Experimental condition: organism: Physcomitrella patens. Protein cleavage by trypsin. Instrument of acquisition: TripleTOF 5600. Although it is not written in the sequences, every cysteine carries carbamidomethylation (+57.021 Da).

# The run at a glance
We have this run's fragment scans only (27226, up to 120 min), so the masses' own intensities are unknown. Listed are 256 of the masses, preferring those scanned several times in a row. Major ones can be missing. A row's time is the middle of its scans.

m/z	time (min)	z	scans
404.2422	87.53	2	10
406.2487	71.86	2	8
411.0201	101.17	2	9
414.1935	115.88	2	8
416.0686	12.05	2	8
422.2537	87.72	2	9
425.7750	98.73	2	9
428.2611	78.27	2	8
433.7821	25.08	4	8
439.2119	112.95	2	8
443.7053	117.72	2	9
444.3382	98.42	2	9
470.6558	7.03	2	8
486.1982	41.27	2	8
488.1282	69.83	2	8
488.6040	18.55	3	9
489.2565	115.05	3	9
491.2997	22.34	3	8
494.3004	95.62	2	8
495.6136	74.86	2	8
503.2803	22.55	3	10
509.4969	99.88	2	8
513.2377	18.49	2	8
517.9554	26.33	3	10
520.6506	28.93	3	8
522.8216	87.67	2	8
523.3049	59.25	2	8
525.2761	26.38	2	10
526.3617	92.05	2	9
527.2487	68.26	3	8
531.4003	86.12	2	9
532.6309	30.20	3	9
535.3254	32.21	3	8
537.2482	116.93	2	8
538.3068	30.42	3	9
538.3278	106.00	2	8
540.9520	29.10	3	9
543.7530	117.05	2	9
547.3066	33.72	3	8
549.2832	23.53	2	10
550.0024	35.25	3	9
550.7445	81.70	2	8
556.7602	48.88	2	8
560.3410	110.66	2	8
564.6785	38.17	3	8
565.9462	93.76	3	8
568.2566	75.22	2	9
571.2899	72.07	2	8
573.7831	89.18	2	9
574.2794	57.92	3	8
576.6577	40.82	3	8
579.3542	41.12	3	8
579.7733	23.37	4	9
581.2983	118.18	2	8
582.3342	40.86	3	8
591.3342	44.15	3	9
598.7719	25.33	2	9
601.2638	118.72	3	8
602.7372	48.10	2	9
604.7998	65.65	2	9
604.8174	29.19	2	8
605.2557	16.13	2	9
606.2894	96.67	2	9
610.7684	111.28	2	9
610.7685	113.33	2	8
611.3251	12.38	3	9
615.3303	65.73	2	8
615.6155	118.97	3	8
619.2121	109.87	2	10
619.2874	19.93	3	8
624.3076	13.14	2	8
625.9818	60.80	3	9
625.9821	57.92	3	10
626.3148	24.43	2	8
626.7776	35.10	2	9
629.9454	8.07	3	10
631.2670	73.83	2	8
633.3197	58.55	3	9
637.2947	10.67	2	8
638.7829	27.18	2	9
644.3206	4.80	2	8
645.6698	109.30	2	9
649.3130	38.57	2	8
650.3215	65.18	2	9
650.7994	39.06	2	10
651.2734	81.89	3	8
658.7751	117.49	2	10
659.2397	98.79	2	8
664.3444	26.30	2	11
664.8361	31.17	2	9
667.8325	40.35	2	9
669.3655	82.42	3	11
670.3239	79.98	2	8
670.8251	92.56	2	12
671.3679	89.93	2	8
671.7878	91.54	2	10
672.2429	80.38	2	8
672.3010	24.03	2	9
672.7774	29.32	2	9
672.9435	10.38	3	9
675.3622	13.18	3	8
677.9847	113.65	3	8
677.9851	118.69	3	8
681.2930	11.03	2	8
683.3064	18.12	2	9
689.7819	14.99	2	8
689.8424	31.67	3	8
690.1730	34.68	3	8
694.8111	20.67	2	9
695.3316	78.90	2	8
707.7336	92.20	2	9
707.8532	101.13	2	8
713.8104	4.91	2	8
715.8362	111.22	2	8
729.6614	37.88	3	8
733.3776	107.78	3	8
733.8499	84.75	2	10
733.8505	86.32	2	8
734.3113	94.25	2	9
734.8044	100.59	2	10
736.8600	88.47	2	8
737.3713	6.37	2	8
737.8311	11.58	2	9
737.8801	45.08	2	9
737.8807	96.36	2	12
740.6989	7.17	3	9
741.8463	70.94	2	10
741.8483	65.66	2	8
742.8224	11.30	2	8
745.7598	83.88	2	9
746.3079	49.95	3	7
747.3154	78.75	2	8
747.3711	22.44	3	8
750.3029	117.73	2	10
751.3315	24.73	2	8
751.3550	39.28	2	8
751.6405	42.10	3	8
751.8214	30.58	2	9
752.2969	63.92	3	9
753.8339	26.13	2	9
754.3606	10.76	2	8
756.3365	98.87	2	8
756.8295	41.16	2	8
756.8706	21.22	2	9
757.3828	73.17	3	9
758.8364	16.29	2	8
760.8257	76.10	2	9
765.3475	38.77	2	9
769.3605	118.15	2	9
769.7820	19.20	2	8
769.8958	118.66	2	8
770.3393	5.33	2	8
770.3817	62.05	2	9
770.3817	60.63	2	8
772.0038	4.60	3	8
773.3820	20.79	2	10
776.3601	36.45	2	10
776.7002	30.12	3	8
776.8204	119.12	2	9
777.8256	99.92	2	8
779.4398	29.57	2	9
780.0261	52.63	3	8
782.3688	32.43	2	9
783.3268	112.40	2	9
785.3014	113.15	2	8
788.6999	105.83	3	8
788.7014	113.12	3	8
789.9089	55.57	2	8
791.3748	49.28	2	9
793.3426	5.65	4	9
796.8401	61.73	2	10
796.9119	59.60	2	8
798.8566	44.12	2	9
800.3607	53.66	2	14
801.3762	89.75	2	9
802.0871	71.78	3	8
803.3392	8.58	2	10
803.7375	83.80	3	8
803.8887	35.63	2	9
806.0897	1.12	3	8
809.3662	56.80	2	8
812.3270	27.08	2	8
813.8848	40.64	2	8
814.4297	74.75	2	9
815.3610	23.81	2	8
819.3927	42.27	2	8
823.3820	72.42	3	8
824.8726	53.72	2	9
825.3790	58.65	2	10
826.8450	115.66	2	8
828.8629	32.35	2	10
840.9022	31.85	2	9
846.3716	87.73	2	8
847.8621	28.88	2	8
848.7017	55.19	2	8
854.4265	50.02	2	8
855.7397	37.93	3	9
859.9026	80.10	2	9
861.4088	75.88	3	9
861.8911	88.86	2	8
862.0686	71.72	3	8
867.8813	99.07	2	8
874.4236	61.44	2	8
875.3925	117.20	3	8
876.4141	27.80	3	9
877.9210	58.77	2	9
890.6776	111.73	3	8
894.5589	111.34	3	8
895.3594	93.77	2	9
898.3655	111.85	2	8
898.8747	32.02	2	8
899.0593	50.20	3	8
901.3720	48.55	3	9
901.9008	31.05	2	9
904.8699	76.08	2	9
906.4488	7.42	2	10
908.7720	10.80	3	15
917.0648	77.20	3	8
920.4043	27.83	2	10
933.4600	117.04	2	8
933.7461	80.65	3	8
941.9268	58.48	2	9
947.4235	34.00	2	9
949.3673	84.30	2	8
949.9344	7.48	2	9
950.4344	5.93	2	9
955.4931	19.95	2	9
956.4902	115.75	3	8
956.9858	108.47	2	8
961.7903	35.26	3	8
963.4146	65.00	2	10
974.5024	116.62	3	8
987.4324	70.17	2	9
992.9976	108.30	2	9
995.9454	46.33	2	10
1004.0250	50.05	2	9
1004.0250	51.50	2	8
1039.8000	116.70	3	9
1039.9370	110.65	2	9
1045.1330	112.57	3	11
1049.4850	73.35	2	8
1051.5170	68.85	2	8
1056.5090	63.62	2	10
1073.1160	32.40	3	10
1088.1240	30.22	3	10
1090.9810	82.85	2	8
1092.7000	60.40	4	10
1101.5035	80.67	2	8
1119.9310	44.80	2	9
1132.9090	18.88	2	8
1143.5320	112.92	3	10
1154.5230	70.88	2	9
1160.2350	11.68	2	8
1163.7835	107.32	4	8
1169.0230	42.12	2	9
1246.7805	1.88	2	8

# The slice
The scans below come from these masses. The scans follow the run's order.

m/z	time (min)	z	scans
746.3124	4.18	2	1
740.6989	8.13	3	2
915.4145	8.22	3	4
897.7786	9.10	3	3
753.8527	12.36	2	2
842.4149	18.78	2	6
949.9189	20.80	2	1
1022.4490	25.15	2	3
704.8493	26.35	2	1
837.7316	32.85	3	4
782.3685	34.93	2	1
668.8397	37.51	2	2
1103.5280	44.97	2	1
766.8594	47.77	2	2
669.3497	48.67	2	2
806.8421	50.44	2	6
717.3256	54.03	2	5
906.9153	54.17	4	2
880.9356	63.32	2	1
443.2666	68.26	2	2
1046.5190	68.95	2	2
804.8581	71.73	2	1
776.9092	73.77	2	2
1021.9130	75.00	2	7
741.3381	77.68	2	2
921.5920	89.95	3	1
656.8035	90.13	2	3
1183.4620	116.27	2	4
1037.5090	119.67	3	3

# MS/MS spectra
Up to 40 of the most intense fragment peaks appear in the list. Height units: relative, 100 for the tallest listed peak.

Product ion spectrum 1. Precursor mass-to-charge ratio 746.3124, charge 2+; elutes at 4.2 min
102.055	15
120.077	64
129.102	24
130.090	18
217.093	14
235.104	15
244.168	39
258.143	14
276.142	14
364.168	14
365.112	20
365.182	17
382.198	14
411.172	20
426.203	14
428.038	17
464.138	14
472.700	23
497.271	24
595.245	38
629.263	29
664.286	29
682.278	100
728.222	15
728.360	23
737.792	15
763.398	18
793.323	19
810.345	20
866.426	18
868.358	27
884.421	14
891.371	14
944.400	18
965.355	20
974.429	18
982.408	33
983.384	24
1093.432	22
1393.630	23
Proposed peptide: FSFQNGESPSS[Phospho]PK
Posterior probability: 0.90
Runners-up: FSFQNGESPS[Phospho]SPK 0.05
Annotated peaks under the best match: 102.055: imm. E; 129.102: y1-H2O+; 217.093: b2-H2O+; 235.104: b2+; 244.168: y2+; 364.168: b3-H2O+; 411.172: y3+; 497.271: y5-H3PO4+; 595.245: y5+; 629.263: y11++; 664.286: b6-NH3+; 682.278: y6+; 737.792: precursor-NH3++; 793.323: b7-NH3+; 810.345: b7+; 868.358: y8+; 884.421: y9-H3PO4+; 965.355: y9-NH3+; 1093.432: y10-NH3+

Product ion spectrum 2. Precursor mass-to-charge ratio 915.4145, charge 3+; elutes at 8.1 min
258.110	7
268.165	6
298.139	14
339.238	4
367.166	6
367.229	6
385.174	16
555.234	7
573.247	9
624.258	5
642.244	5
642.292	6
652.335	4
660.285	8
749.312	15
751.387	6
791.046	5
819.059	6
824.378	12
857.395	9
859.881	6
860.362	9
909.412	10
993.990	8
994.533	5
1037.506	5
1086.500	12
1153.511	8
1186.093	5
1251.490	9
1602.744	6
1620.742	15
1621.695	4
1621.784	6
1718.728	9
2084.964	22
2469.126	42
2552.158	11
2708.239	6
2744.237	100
Proposed peptide: SSTPAESPAVVPVAEAPSHT[Phospho]PTSDSDK
Posterior probability: 0.45
Runners-up: SSTPAESPAVVPVAEAPSHTPTS[Phospho]DSDK 0.15; SSTPAESPAVVPVAEAPSHTPTSDS[Phospho]DK 0.10; SSTPAESPAVVPVAEAPS[Phospho]HTPTSDSDK 0.10
Annotated peaks under the best match: 258.110: b3-H2O+; 268.165: int. PAV; 298.139: int. PAE; 385.174: int. PAES; 555.234: b6-H2O+; 573.247: b6+; 660.285: b7+; 857.395: y25+++; 859.881: y16++; 909.412: y17++; 993.990: y20-H3PO4++; 1037.506: y21-H3PO4++; 1086.500: y21++; 1153.511: y11-H3PO4+; 1186.093: y24-H3PO4++; 1251.490: y11+; 1620.742: y16-H3PO4+; 1621.695: y15+; 1718.728: y16+; 2084.964: y20+; 2469.126: y24+; 2552.158: y25-H2O+; 2744.237: precursor+

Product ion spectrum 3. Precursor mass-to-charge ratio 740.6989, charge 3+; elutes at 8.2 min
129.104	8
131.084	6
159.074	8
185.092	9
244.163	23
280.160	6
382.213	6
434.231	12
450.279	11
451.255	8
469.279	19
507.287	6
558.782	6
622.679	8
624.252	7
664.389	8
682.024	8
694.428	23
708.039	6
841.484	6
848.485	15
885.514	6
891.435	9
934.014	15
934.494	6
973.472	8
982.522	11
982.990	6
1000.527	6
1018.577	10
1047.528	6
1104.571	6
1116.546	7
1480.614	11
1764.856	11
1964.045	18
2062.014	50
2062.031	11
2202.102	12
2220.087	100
Proposed peptide: GTPSLTPRLT[Phospho]PTGS[Phospho]PKPQPK
Posterior probability: 0.50
Runners-up: GTPSLT[Phospho]PRLTPTGS[Phospho]PKPQPK 0.20; GTPS[Phospho]LTPRLTPTGS[Phospho]PKPQPK 0.05; GTPSLTPRLT[Phospho]PT[Phospho]GSPKPQPK 0.05
Annotated peaks under the best match: 129.104: y1-H2O+; 159.074: b2+; 244.163: y2+; 469.279: y4+; 558.782: y10++; 694.428: y6+; 708.039: precursor-H3PO4+++; 982.522: y18-H3PO4++; 982.990: y17++; 1018.577: y10-H3PO4+; 1116.546: y10+; 1764.856: y15+; 1964.045: y18-H3PO4+; 2062.014: y18+; 2220.087: precursor+

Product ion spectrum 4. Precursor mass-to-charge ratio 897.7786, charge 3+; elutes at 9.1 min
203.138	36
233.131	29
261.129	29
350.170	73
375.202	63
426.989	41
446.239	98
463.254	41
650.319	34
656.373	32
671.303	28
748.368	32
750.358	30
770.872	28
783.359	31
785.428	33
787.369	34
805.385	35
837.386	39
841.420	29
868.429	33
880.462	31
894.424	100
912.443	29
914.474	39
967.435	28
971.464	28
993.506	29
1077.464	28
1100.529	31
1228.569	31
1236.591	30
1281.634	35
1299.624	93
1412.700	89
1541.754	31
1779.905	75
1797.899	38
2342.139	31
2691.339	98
Proposed peptide: LFNAPIEEGEQAIGAGTVGSSEAIM[Oxidation]LA
Posterior probability: 0.99
Annotated peaks: 203.138: y2+; 350.170: y3+; 375.202: b3+; 446.239: b4+; 463.254: y4+; 656.373: b6+; 750.358: y7+; 785.428: b7+; 837.386: y8+; 894.424: y9+; 914.474: b8+; 971.464: b9+; 993.506: y10+; 1100.529: b10+; 1228.569: b11+; 1281.634: b12-H2O+; 1299.624: b12+; 1412.700: b13+; 1779.905: b18-H2O+; 1797.899: b18+; 2342.139: b24+

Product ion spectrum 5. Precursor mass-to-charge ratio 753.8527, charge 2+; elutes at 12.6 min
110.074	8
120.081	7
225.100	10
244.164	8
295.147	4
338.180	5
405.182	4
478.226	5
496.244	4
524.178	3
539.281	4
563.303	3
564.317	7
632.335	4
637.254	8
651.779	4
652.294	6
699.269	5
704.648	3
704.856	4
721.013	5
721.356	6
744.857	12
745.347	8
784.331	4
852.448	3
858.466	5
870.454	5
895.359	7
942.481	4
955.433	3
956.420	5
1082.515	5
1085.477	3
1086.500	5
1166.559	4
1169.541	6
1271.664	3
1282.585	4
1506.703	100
Proposed peptide: HSISAVQFPDT[Phospho]PK
Posterior probability: 0.99
Annotated peaks: 110.074: imm. H; 120.081: imm. F; 225.100: b2+; 244.164: y2+; 338.180: b3+; 496.244: b5+; 539.281: y5-H3PO4+; 637.254: y5+; 704.856: precursor-H3PO4++; 744.857: precursor-H2O++; 745.347: precursor-NH3++; 784.331: y6+; 852.448: b8-H2O+; 870.454: b8+; 895.359: y7-NH3+; 1082.515: b10+; 1169.541: y10+; 1271.664: y12-H3PO4+; 1282.585: y11+

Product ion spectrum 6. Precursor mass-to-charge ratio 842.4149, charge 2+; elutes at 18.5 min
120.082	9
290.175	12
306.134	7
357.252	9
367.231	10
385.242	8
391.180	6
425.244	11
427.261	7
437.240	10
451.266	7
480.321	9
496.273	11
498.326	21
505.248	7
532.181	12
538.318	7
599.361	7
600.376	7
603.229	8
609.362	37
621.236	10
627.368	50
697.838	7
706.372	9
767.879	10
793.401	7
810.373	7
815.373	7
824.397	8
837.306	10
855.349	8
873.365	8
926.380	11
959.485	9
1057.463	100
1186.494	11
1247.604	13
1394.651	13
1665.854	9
Proposed peptide: LASILEPSS[Phospho]PTAFSAL
Posterior probability: 0.85
Runners-up: LASILEPS[Phospho]SPTAFSAL 0.05
Annotated peaks under the best match: 120.082: imm. F; 290.175: y3+; 367.231: b4-H2O+; 385.242: b4+; 437.240: y4+; 480.321: b5-H2O+; 498.326: b5+; 609.362: b6-H2O+; 627.368: b6+; 706.372: y7+; 855.349: y8-H2O+; 873.365: y8+; 959.485: y10-H3PO4+; 1057.463: y10+; 1186.494: y11+; 1247.604: b12+; 1394.651: b13+

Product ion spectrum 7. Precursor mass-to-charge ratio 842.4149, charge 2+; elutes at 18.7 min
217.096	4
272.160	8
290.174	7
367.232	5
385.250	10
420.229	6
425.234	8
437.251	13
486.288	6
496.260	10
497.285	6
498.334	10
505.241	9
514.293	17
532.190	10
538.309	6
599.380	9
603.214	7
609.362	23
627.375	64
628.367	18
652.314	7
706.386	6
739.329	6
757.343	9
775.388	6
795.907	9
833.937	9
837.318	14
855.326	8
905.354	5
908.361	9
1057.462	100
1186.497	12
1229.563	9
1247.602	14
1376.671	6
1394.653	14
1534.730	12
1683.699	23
The same precursor as scan 6 and at about the same time. Shared peaks include that scan's b6+, b12+, b13+, y3+, y4+, y7+, y10+ and y11+.
Proposed peptide: LASILEPSS[Phospho]PTAFSAL
Posterior probability: 0.85
Runners-up: LASILEPS[Phospho]SPTAFSAL 0.05
Annotated peaks under the best match: 272.160: b3+; 290.174: y3+; 367.232: b4-H2O+; 385.250: b4+; 437.251: y4+; 498.334: b5+; 599.380: a6+; 609.362: b6-H2O+; 627.375: b6+; 706.386: y7+; 775.388: y8-H3PO4+; 1057.462: y10+; 1186.497: y11+; 1229.563: b12-H2O+; 1247.602: b12+; 1376.671: b13-H2O+; 1394.653: b13+; 1534.730: b15-H2O+

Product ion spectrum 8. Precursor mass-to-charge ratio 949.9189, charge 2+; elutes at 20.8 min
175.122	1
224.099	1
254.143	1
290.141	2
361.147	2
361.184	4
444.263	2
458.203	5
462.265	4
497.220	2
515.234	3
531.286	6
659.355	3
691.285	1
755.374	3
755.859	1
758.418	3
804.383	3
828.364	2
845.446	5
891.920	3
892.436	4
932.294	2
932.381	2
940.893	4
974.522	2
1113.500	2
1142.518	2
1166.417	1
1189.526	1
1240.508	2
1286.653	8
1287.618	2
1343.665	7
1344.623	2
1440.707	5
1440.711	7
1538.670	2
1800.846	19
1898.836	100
Proposed peptide: AGYS[Phospho]PGPSQESVQGLADR
Posterior probability: 0.99
Annotated peaks: 175.122: y1+; 290.141: y2+; 361.147: b4-H3PO4+; 361.184: y3+; 458.203: b5-H3PO4+; 515.234: b6-H3PO4+; 531.286: y5+; 659.355: y6+; 755.374: y15-H3PO4++; 758.418: y7+; 845.446: y8+; 1142.518: b12-H3PO4+; 1240.508: b12+; 1286.653: y12+; 1343.665: y13+; 1440.707: y14+; 1538.670: b15+; 1898.836: precursor+

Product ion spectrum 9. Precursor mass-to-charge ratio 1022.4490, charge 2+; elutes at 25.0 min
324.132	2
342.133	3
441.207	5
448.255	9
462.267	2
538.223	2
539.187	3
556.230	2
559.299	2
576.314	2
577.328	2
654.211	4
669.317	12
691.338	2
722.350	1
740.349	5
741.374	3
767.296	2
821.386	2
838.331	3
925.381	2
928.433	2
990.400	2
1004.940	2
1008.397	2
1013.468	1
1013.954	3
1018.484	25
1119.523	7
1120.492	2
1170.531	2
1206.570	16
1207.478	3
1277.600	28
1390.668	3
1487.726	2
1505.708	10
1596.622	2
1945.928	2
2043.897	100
Proposed peptide: S[Phospho]NSAVDIASTPTEDQPGFK
Posterior probability: 0.50
Runners-up: SNS[Phospho]AVDIASTPTEDQPGFK 0.50
Annotated peaks under the best match: 441.207: b5-H3PO4+; 448.255: y4+; 539.187: b5+; 556.230: b6-H3PO4+; 576.314: y5+; 654.211: b6+; 669.317: b7-H3PO4+; 691.338: y6+; 740.349: b8-H3PO4+; 767.296: b7+; 838.331: b8+; 928.433: b10-H3PO4+; 1008.397: b10-H2O+; 1018.484: y9+; 1119.523: y10+; 1206.570: y11+; 1207.478: b12-NH3+; 1277.600: y12+; 1390.668: y13+; 1505.708: y14+; 1596.622: b15+; 2043.897: precursor+

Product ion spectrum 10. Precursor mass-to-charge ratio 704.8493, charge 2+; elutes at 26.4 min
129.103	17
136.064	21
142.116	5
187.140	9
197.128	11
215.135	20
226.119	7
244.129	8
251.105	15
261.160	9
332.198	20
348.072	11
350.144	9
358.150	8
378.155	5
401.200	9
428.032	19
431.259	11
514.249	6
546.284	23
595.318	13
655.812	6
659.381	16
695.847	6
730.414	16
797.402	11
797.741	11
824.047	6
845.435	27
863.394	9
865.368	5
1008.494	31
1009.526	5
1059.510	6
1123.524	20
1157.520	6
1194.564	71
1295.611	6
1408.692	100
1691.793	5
Proposed peptide: LTADYDALDVANK
Posterior probability: 0.99
Annotated peaks: 129.103: y1-H2O+; 197.128: b2-H2O+; 215.135: b2+; 244.129: y2-NH3+; 261.160: y2+; 332.198: y3+; 401.200: b4+; 431.259: y4+; 546.284: y5+; 659.381: y6+; 695.847: precursor-H2O++; 730.414: y7+; 845.435: y8+; 1008.494: y9+; 1059.510: b10-H2O+; 1123.524: y10+; 1194.564: y11+; 1295.611: y12+; 1408.692: precursor+

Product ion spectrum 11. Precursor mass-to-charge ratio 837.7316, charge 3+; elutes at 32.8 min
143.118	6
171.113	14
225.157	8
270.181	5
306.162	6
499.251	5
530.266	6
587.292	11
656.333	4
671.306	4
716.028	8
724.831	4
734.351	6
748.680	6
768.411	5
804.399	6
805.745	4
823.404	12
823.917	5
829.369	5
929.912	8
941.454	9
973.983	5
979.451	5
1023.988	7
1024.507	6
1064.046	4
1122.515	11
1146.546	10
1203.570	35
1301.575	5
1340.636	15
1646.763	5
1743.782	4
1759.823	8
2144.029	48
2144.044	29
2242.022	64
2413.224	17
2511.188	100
Proposed peptide: GLVPTSVNPAHHGPSEVFGS[Phospho]QASR
Posterior probability: 0.45
Runners-up: GLVPTSVNPAHHGPSEVFGSQAS[Phospho]R 0.40
Annotated peaks under the best match: 143.118: a2+; 171.113: b2+; 270.181: b3+; 499.251: int. PTSVN; 530.266: y5-H3PO4+; 587.292: y6-H3PO4+; 734.351: y7-H3PO4+; 768.411: b8+; 823.404: y16-H3PO4++; 1023.988: y20-H3PO4++; 1146.546: y11-H3PO4+; 1203.570: y12-H3PO4+; 1301.575: y12+; 1340.636: y13-H3PO4+; 1743.782: y16+; 1759.823: y17-H3PO4+; 2144.029: y21-H3PO4+; 2242.022: y21+; 2511.188: precursor+

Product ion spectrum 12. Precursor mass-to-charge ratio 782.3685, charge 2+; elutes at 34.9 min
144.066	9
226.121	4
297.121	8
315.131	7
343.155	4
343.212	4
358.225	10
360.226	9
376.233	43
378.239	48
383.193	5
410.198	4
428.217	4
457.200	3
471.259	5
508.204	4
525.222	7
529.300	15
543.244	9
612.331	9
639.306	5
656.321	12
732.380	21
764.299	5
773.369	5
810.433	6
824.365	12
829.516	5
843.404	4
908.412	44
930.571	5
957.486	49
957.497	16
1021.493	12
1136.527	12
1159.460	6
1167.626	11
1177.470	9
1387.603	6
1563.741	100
Proposed peptide: EANLDLPTT[Phospho]PDAVK
Posterior probability: 0.85
Annotated peaks: 297.121: b3-H2O+; 315.131: b3+; 383.193: int. PDAV; 410.198: b4-H2O+; 428.217: b4+; 529.300: y5+; 543.244: b5+; 612.331: y6-H3PO4+; 639.306: b6-NH3+; 656.321: b6+; 773.369: precursor-H2O++; 810.433: y8-H3PO4+; 908.412: y8+; 1021.493: y9+; 1136.527: y10+; 1563.741: precursor+

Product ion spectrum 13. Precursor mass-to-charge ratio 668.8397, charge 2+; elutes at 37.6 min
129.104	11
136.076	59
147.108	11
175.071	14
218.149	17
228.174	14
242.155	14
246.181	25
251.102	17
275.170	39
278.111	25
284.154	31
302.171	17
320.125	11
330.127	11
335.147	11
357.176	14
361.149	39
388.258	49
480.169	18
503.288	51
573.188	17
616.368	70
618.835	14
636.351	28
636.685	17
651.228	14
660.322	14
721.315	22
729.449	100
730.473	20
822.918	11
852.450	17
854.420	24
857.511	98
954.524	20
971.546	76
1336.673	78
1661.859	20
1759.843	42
Proposed peptide: SDYNGALIDIGAK
Posterior probability: 0.99
Annotated peaks: 136.076: imm. Y; 175.071: a2+; 218.149: y2+; 275.170: y3+; 278.111: int. YN; 357.176: int. DIGA; 388.258: y4+; 480.169: b4+; 503.288: y5+; 616.368: y6+; 660.322: precursor-NH3++; 721.315: b7+; 729.449: y7+; 857.511: y9+; 954.524: y10-NH3+; 971.546: y10+; 1336.673: precursor+

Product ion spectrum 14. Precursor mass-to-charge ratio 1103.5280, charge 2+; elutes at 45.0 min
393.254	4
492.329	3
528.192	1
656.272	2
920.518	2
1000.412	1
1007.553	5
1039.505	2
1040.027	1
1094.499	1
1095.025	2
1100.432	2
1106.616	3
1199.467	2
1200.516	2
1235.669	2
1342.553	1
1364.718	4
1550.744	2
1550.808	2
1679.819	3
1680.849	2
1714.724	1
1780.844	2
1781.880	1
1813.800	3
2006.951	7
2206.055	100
Proposed peptide: GAAPETEGEEEVSSNNIVFVK
Posterior probability: 0.99
Annotated peaks: 393.254: y3+; 920.518: y8+; 1007.553: y9+; 1039.505: y19++; 1095.025: precursor-NH3++; 1100.432: b11+; 1106.616: y10+; 1235.669: y11+; 1364.718: y12+; 1550.744: y14+; 1679.819: y15+; 1714.724: b17+; 1780.844: y16+; 1813.800: b18+; 2006.951: y18+; 2206.055: precursor+

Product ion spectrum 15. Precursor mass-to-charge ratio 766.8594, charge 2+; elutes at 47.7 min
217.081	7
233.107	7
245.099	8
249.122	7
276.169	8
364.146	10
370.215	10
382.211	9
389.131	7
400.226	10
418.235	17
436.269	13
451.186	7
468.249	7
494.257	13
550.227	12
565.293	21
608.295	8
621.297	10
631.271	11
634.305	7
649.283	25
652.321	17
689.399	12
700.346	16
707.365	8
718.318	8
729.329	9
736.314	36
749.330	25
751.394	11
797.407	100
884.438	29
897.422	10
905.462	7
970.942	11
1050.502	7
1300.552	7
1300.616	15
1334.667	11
Proposed peptide: FTDADVSPPLQEVD
Posterior probability: 0.90
Annotated peaks: 217.081: int. TD; 249.122: b2+; 364.146: b3+; 468.249: int. PLQE; 631.271: b6-H2O+; 649.283: b6+; 700.346: y6+; 718.318: b7-H2O+; 736.314: b7+; 797.407: y7+; 884.438: y8+; 1300.616: b12+

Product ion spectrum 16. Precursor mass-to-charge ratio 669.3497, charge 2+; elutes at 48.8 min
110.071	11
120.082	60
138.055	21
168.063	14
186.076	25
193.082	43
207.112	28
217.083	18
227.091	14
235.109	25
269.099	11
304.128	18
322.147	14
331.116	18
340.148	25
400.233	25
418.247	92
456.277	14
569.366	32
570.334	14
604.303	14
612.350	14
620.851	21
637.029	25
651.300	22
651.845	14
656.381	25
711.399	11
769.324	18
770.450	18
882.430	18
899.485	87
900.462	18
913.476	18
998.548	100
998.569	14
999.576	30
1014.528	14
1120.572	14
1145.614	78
Proposed peptide: KLDVISNEVFSS
Posterior probability: 0.99
Annotated peaks: 120.082: imm. F; 193.082: y2+; 207.112: int. FS-CO; 235.109: int. FS; 340.148: y3+; 456.277: b4+; 569.366: b5+; 769.324: y7+; 770.450: b7+; 882.430: y8+; 899.485: b8+; 998.548: b9+; 1145.614: b10+

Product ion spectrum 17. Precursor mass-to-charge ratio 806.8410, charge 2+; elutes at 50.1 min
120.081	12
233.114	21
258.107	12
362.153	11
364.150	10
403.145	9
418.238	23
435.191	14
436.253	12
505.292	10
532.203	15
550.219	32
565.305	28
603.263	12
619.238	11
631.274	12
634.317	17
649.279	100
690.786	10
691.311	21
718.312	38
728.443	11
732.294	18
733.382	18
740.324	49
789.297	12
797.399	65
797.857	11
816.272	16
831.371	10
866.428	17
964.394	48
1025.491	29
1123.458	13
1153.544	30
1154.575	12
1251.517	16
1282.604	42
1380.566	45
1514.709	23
Compared with scan 15, this peptide measures about 79.96 Da heavier. Recurring here: that scan's b3+, b6+ and y7+. Shifted by that mass: scan 15's b7+ to 816.272, b12+ to 1380.566, y8+ to 964.394.
Proposed peptide: FTDADVS[Phospho]PPLQEVD
Posterior probability: 0.99
Annotated peaks: 120.081: imm. F; 233.114: y2+; 258.107: int. QE; 362.153: y3+; 364.150: b3+; 403.145: int. TDAD; 435.191: b4+; 436.253: int. PPLQ; 532.203: b5-H2O+; 550.219: b5+; 631.274: b6-H2O+; 649.279: b6+; 718.312: b7-H3PO4+; 797.399: y7+; 816.272: b7+; 866.428: y8-H3PO4+; 964.394: y8+; 1025.491: b10-H3PO4+; 1123.458: b10+; 1153.544: b11-H3PO4+; 1251.517: b11+; 1282.604: b12-H3PO4+; 1380.566: b12+

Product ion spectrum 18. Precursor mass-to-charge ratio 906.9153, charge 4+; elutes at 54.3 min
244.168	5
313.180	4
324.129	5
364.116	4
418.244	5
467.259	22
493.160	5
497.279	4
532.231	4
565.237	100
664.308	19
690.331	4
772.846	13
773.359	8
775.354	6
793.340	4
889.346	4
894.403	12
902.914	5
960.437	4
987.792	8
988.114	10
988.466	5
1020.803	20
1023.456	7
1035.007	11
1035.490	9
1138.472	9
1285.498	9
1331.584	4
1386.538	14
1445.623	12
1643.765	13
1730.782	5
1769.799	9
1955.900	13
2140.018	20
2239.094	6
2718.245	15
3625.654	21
Proposed peptide: DHAHAAVEEHAYNVVSGPAIAVTM[Oxidation]DETEVPGS[Phospho]PK
Posterior probability: 0.99
Annotated peaks: 244.168: y2+; 324.129: b3+; 364.116: int. TM[Oxidation]D; 467.259: y5-H3PO4+; 493.160: int. TM[Oxidation]DE; 532.231: b5+; 565.237: y5+; 664.308: y6+; 690.331: b20+++; 772.846: b14++; 775.354: y7-H2O+; 793.340: y7+; 894.403: y8+; 987.792: b28+++; 1020.803: b29+++; 1023.456: y9+; 1035.007: b20++; 1138.472: y10+; 1285.498: y11+; 1331.584: b12+; 1386.538: y12+; 1445.623: b13+; 1643.765: b15+; 1730.782: b16+; 1769.799: b17-H2O+; 1955.900: b19+; 2140.018: b21+; 2239.094: b22+

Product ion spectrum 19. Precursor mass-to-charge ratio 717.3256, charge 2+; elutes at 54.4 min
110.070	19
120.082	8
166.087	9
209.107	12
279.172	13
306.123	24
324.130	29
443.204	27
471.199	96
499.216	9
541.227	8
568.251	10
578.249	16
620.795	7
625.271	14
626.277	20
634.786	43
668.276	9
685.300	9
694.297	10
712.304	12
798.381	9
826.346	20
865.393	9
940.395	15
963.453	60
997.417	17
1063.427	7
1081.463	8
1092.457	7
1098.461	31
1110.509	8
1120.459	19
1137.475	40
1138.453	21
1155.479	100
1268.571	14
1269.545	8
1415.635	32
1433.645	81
Proposed peptide: HADFPGSNNGTGLF
Posterior probability: 0.99
Annotated peaks: 110.070: imm. H; 120.082: imm. F; 166.087: y1+; 209.107: b2+; 279.172: y2+; 306.123: b3-H2O+; 324.130: b3+; 443.204: a4+; 471.199: b4+; 499.216: b10++; 541.227: b11-NH3++; 568.251: b5+; 578.249: b12++; 625.271: b6+; 626.277: b13-NH3++; 634.786: b13++; 694.297: b7-H2O+; 712.304: b7+; 826.346: b8+; 940.395: b9+; 963.453: y10+; 997.417: b10+; 1098.461: b11+; 1110.509: y11+; 1137.475: b12-H2O+; 1138.453: b12-NH3+; 1155.479: b12+; 1268.571: b13+; 1433.645: precursor+

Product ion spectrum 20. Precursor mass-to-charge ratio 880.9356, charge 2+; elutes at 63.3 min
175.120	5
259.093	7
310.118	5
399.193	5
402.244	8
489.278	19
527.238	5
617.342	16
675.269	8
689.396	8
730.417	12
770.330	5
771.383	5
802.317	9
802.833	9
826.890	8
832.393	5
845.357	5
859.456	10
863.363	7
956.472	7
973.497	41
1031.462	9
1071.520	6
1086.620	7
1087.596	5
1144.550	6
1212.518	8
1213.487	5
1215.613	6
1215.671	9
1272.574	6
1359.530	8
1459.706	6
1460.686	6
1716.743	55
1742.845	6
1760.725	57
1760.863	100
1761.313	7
Proposed peptide: SLTDEEINELQSQVR
Posterior probability: 0.99
Annotated peaks: 175.120: y1+; 399.193: b4-H2O+; 402.244: y3+; 489.278: y4+; 617.342: y5+; 730.417: y6+; 859.456: y7+; 956.472: y8-NH3+; 973.497: y8+; 1031.462: b9+; 1144.550: b10+; 1215.613: y10+; 1272.574: b11+; 1459.706: y12+; 1760.863: precursor+

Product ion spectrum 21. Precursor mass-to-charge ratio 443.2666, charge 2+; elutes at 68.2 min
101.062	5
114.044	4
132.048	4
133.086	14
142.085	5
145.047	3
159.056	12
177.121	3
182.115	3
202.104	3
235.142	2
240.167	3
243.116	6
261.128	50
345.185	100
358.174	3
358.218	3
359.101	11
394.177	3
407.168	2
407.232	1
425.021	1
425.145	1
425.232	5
Proposed peptide: none found

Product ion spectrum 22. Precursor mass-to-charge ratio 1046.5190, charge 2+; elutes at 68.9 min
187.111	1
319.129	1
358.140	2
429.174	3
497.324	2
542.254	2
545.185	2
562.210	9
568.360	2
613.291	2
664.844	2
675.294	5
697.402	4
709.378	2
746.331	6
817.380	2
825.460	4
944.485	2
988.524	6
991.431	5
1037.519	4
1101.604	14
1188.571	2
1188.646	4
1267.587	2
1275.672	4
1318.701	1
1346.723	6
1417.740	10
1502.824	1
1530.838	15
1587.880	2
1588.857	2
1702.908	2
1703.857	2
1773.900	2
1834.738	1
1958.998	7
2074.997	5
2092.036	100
Proposed peptide: RVQLAEQYLSSAALGDANAD
Posterior probability: 0.99
Annotated peaks: 319.129: y3+; 358.140: int. GDAN; 497.324: b4+; 545.185: y6-NH3+; 562.210: y6+; 568.360: b5+; 664.844: b12-H2O++; 675.294: y7+; 697.402: b6+; 709.378: b13++; 746.331: y8+; 817.380: y9+; 825.460: b7+; 944.485: b18++; 988.524: b8+; 991.431: y11+; 1037.519: precursor-H2O++; 1101.604: b9+; 1188.646: b10+; 1267.587: y13+; 1275.672: b11+; 1346.723: b12+; 1417.740: b13+; 1530.838: b14+; 1587.880: b15+; 1702.908: b16+; 1773.900: b17+; 1958.998: b19+; 2092.036: precursor+

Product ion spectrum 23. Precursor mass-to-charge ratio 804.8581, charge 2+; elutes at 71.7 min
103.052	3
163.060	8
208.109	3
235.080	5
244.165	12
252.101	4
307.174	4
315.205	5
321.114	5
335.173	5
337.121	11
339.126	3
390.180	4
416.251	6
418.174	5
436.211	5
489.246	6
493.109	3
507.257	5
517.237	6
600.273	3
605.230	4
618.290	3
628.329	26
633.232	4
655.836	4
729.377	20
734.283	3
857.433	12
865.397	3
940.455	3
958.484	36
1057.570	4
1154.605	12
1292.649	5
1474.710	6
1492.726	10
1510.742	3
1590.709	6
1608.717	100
Proposed peptide: EASS[Phospho]PVTQTPDTAPK
Posterior probability: 0.85
Runners-up: EAS[Phospho]SPVTQTPDTAPK 0.10
Annotated peaks under the best match: 244.165: y2+; 315.205: y3+; 416.251: y4+; 628.329: y6+; 633.232: b6-H2O+; 655.836: y13-H3PO4++; 729.377: y7+; 734.283: b7-H2O+; 857.433: y8+; 958.484: y9+; 1154.605: y11+; 1608.717: precursor+

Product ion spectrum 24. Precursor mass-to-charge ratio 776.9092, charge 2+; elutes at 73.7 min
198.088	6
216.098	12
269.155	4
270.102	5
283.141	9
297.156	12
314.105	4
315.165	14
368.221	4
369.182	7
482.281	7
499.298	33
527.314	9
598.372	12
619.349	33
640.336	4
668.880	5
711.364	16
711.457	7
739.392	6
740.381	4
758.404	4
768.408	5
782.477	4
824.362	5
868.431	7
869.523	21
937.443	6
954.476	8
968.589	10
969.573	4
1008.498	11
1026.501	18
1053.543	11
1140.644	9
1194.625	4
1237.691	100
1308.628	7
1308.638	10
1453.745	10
Proposed peptide: AIGVDHFGASAPANIL
Posterior probability: 0.90
Annotated peaks: 527.314: y5+; 711.364: b15++; 739.392: y8-NH3+; 740.381: b7+; 868.431: b9+; 937.443: b10-H2O+; 1008.498: b11-H2O+; 1026.501: b11+; 1308.638: b14+

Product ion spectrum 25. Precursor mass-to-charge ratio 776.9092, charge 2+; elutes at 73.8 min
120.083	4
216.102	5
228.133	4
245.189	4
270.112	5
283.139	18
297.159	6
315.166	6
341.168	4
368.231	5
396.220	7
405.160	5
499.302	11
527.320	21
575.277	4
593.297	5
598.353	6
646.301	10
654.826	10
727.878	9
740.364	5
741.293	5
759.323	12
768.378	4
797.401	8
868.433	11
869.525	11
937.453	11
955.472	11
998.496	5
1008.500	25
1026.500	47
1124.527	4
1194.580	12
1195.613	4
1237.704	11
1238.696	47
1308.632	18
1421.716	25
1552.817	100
Same precursor as scan 24 and at about the same time. Recurring here: scan 24's b7+, b9+, b11+, b14+ and y5+.
Proposed peptide: AIGVDHFGASAPANIL
Posterior probability: 0.99
Annotated peaks: 120.083: imm. F; 228.133: int. NI; 245.189: y2+; 283.139: int. PAN; 527.320: y5+; 593.297: b6+; 598.353: y6+; 646.301: b14-NH3++; 654.826: b14++; 740.364: b7+; 797.401: b8+; 868.433: b9+; 937.453: b10-H2O+; 955.472: b10+; 1008.500: b11-H2O+; 1026.500: b11+; 1194.580: b13+; 1308.632: b14+; 1421.716: b15+; 1552.817: precursor+

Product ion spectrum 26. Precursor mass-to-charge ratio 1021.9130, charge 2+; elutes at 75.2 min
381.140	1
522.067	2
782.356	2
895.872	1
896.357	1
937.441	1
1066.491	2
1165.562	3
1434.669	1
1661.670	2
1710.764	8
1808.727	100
Proposed peptide: unidentified

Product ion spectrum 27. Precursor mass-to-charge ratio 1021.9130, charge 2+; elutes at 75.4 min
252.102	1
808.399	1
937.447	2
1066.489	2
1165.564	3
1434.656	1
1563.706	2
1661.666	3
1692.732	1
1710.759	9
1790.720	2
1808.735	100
Proposed peptide: no reliable match

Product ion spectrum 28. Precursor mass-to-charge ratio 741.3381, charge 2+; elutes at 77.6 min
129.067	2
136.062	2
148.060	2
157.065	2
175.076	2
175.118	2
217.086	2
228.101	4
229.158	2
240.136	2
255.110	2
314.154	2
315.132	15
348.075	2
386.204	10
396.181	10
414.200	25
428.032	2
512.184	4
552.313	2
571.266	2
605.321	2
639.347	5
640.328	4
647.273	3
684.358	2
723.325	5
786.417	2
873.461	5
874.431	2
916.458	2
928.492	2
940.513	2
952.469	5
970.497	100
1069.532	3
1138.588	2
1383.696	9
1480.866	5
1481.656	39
Proposed peptide: SSAS[Phospho]VPSFSTYLR
Posterior probability: 0.98
Annotated peaks: 175.118: y1+; 228.101: b3-H2O+; 315.132: b4-H3PO4+; 414.200: b5-H3PO4+; 512.184: b5+; 552.313: y4+; 605.321: y11-H3PO4++; 639.347: y5+; 786.417: y6+; 873.461: y7+; 970.497: y8+; 1138.588: y10-H3PO4+

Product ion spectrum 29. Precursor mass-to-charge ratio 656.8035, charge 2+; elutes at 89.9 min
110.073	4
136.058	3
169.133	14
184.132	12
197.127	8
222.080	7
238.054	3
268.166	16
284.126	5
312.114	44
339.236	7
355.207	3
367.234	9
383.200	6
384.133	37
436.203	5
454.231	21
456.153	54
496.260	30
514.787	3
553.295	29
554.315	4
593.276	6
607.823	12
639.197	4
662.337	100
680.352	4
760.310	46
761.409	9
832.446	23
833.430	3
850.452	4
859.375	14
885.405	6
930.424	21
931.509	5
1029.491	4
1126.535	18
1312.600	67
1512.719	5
Proposed peptide: ADPVAVPS[Phospho]PSHR
Posterior probability: 0.98
Annotated peaks: 110.073: imm. H; 169.133: int. PV-CO; 197.127: int. PV; 268.166: int. PVA; 284.126: b3+; 367.234: int. PVAV; 454.231: b5+; 496.260: y4+; 514.787: y10-H3PO4++; 553.295: b6+; 607.823: precursor-H3PO4++; 662.337: y6-H3PO4+; 760.310: y6+; 761.409: y7-H3PO4+; 832.446: y8-H3PO4+; 859.375: y7+; 930.424: y8+; 931.509: y9-H3PO4+; 1029.491: y9+; 1126.535: y10+; 1312.600: precursor+

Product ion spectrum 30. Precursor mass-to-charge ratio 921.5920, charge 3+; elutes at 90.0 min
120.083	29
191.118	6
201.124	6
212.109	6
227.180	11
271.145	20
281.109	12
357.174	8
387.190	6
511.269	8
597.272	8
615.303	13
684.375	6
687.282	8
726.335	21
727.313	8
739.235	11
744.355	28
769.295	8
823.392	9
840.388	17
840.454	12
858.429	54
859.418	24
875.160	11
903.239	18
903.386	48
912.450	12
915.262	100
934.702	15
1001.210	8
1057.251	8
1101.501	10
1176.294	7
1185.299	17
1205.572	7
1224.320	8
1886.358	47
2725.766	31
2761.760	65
Proposed peptide: no reliable match

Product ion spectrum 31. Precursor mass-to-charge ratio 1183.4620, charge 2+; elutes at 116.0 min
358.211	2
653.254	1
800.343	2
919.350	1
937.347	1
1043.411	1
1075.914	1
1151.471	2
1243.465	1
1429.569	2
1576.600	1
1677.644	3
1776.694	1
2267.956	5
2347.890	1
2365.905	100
Proposed peptide: SESGGGDVTM[Oxidation]GEAENEFAGS[Phospho]PNK
Posterior probability: 0.90
Annotated peaks: 358.211: y3+; 653.254: y6+; 800.343: y7+; 919.350: b10-H2O+; 937.347: b10+; 1043.411: y9+; 1429.569: y13+; 1576.600: y14+; 1677.644: y15+; 1776.694: y16+; 2365.905: precursor+

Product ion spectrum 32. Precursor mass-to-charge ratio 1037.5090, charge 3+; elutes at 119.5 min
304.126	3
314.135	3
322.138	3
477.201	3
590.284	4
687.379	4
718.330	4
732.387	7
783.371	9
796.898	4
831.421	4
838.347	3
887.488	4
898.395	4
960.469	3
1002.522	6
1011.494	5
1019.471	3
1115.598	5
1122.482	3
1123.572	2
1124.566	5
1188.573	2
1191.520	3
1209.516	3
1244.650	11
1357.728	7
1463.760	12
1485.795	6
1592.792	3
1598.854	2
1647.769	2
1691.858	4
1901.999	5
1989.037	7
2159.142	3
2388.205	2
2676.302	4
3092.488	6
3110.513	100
Proposed peptide: YASICQDNGLSPIVEPEILLDGEHGIDR
Posterior probability: 0.99
Annotated peaks: 304.126: b3-H2O+; 322.138: b3+; 732.387: y13++; 783.371: y7+; 796.898: y14++; 838.347: b7+; 898.395: y8+; 1011.494: y9+; 1122.482: b10+; 1124.566: y10+; 1191.520: b11-H2O+; 1209.516: b11+; 1463.760: y13+; 1592.792: y14+; 1647.769: b15+; 1691.858: y15+; 1901.999: y17+; 1989.037: y18+; 2159.142: y20+; 2388.205: y22+; 2676.302: y24+; 3110.513: precursor+

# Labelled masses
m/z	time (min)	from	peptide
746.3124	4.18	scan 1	FSFQNGESPSS[Phospho]PK (site uncertain)
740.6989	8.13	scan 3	GTPSLTPRLT[Phospho]PTGS[Phospho]PKPQPK (site uncertain)
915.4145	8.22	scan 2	SSTPAESPAVVPVAEAPSHT[Phospho]PTSDSDK (only a guess)
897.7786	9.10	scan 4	LFNAPIEEGEQAIGAGTVGSSEAIM[Oxidation]LA
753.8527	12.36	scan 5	HSISAVQFPDT[Phospho]PK
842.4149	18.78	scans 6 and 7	LASILEPSS[Phospho]PTAFSAL (site uncertain)
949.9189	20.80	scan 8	AGYS[Phospho]PGPSQESVQGLADR
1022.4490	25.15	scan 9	S[Phospho]NSAVDIASTPTEDQPGFK (site uncertain)
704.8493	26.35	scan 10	LTADYDALDVANK
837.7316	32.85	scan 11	GLVPTSVNPAHHGPSEVFGS[Phospho]QASR (site uncertain)
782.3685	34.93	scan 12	EANLDLPTT[Phospho]PDAVK
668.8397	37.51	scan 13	SDYNGALIDIGAK
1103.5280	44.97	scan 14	GAAPETEGEEEVSSNNIVFVK
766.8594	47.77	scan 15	FTDADVSPPLQEVD
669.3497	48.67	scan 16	KLDVISNEVFSS
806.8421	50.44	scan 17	FTDADVS[Phospho]PPLQEVD
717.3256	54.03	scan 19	HADFPGSNNGTGLF
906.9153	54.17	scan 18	DHAHAAVEEHAYNVVSGPAIAVTM[Oxidation]DETEVPGS[Phospho]PK
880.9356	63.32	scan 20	SLTDEEINELQSQVR
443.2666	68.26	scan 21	unknown
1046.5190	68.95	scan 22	RVQLAEQYLSSAALGDANAD
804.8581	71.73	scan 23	EASS[Phospho]PVTQTPDTAPK (site uncertain)
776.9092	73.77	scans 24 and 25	AIGVDHFGASAPANIL
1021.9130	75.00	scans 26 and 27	unknown
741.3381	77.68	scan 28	SSAS[Phospho]VPSFSTYLR
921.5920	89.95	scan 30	unknown
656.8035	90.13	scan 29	ADPVAVPS[Phospho]PSHR
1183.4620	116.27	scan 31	SESGGGDVTM[Oxidation]GEAENEFAGS[Phospho]PNK
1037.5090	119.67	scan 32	YASICQDNGLSPIVEPEILLDGEHGIDR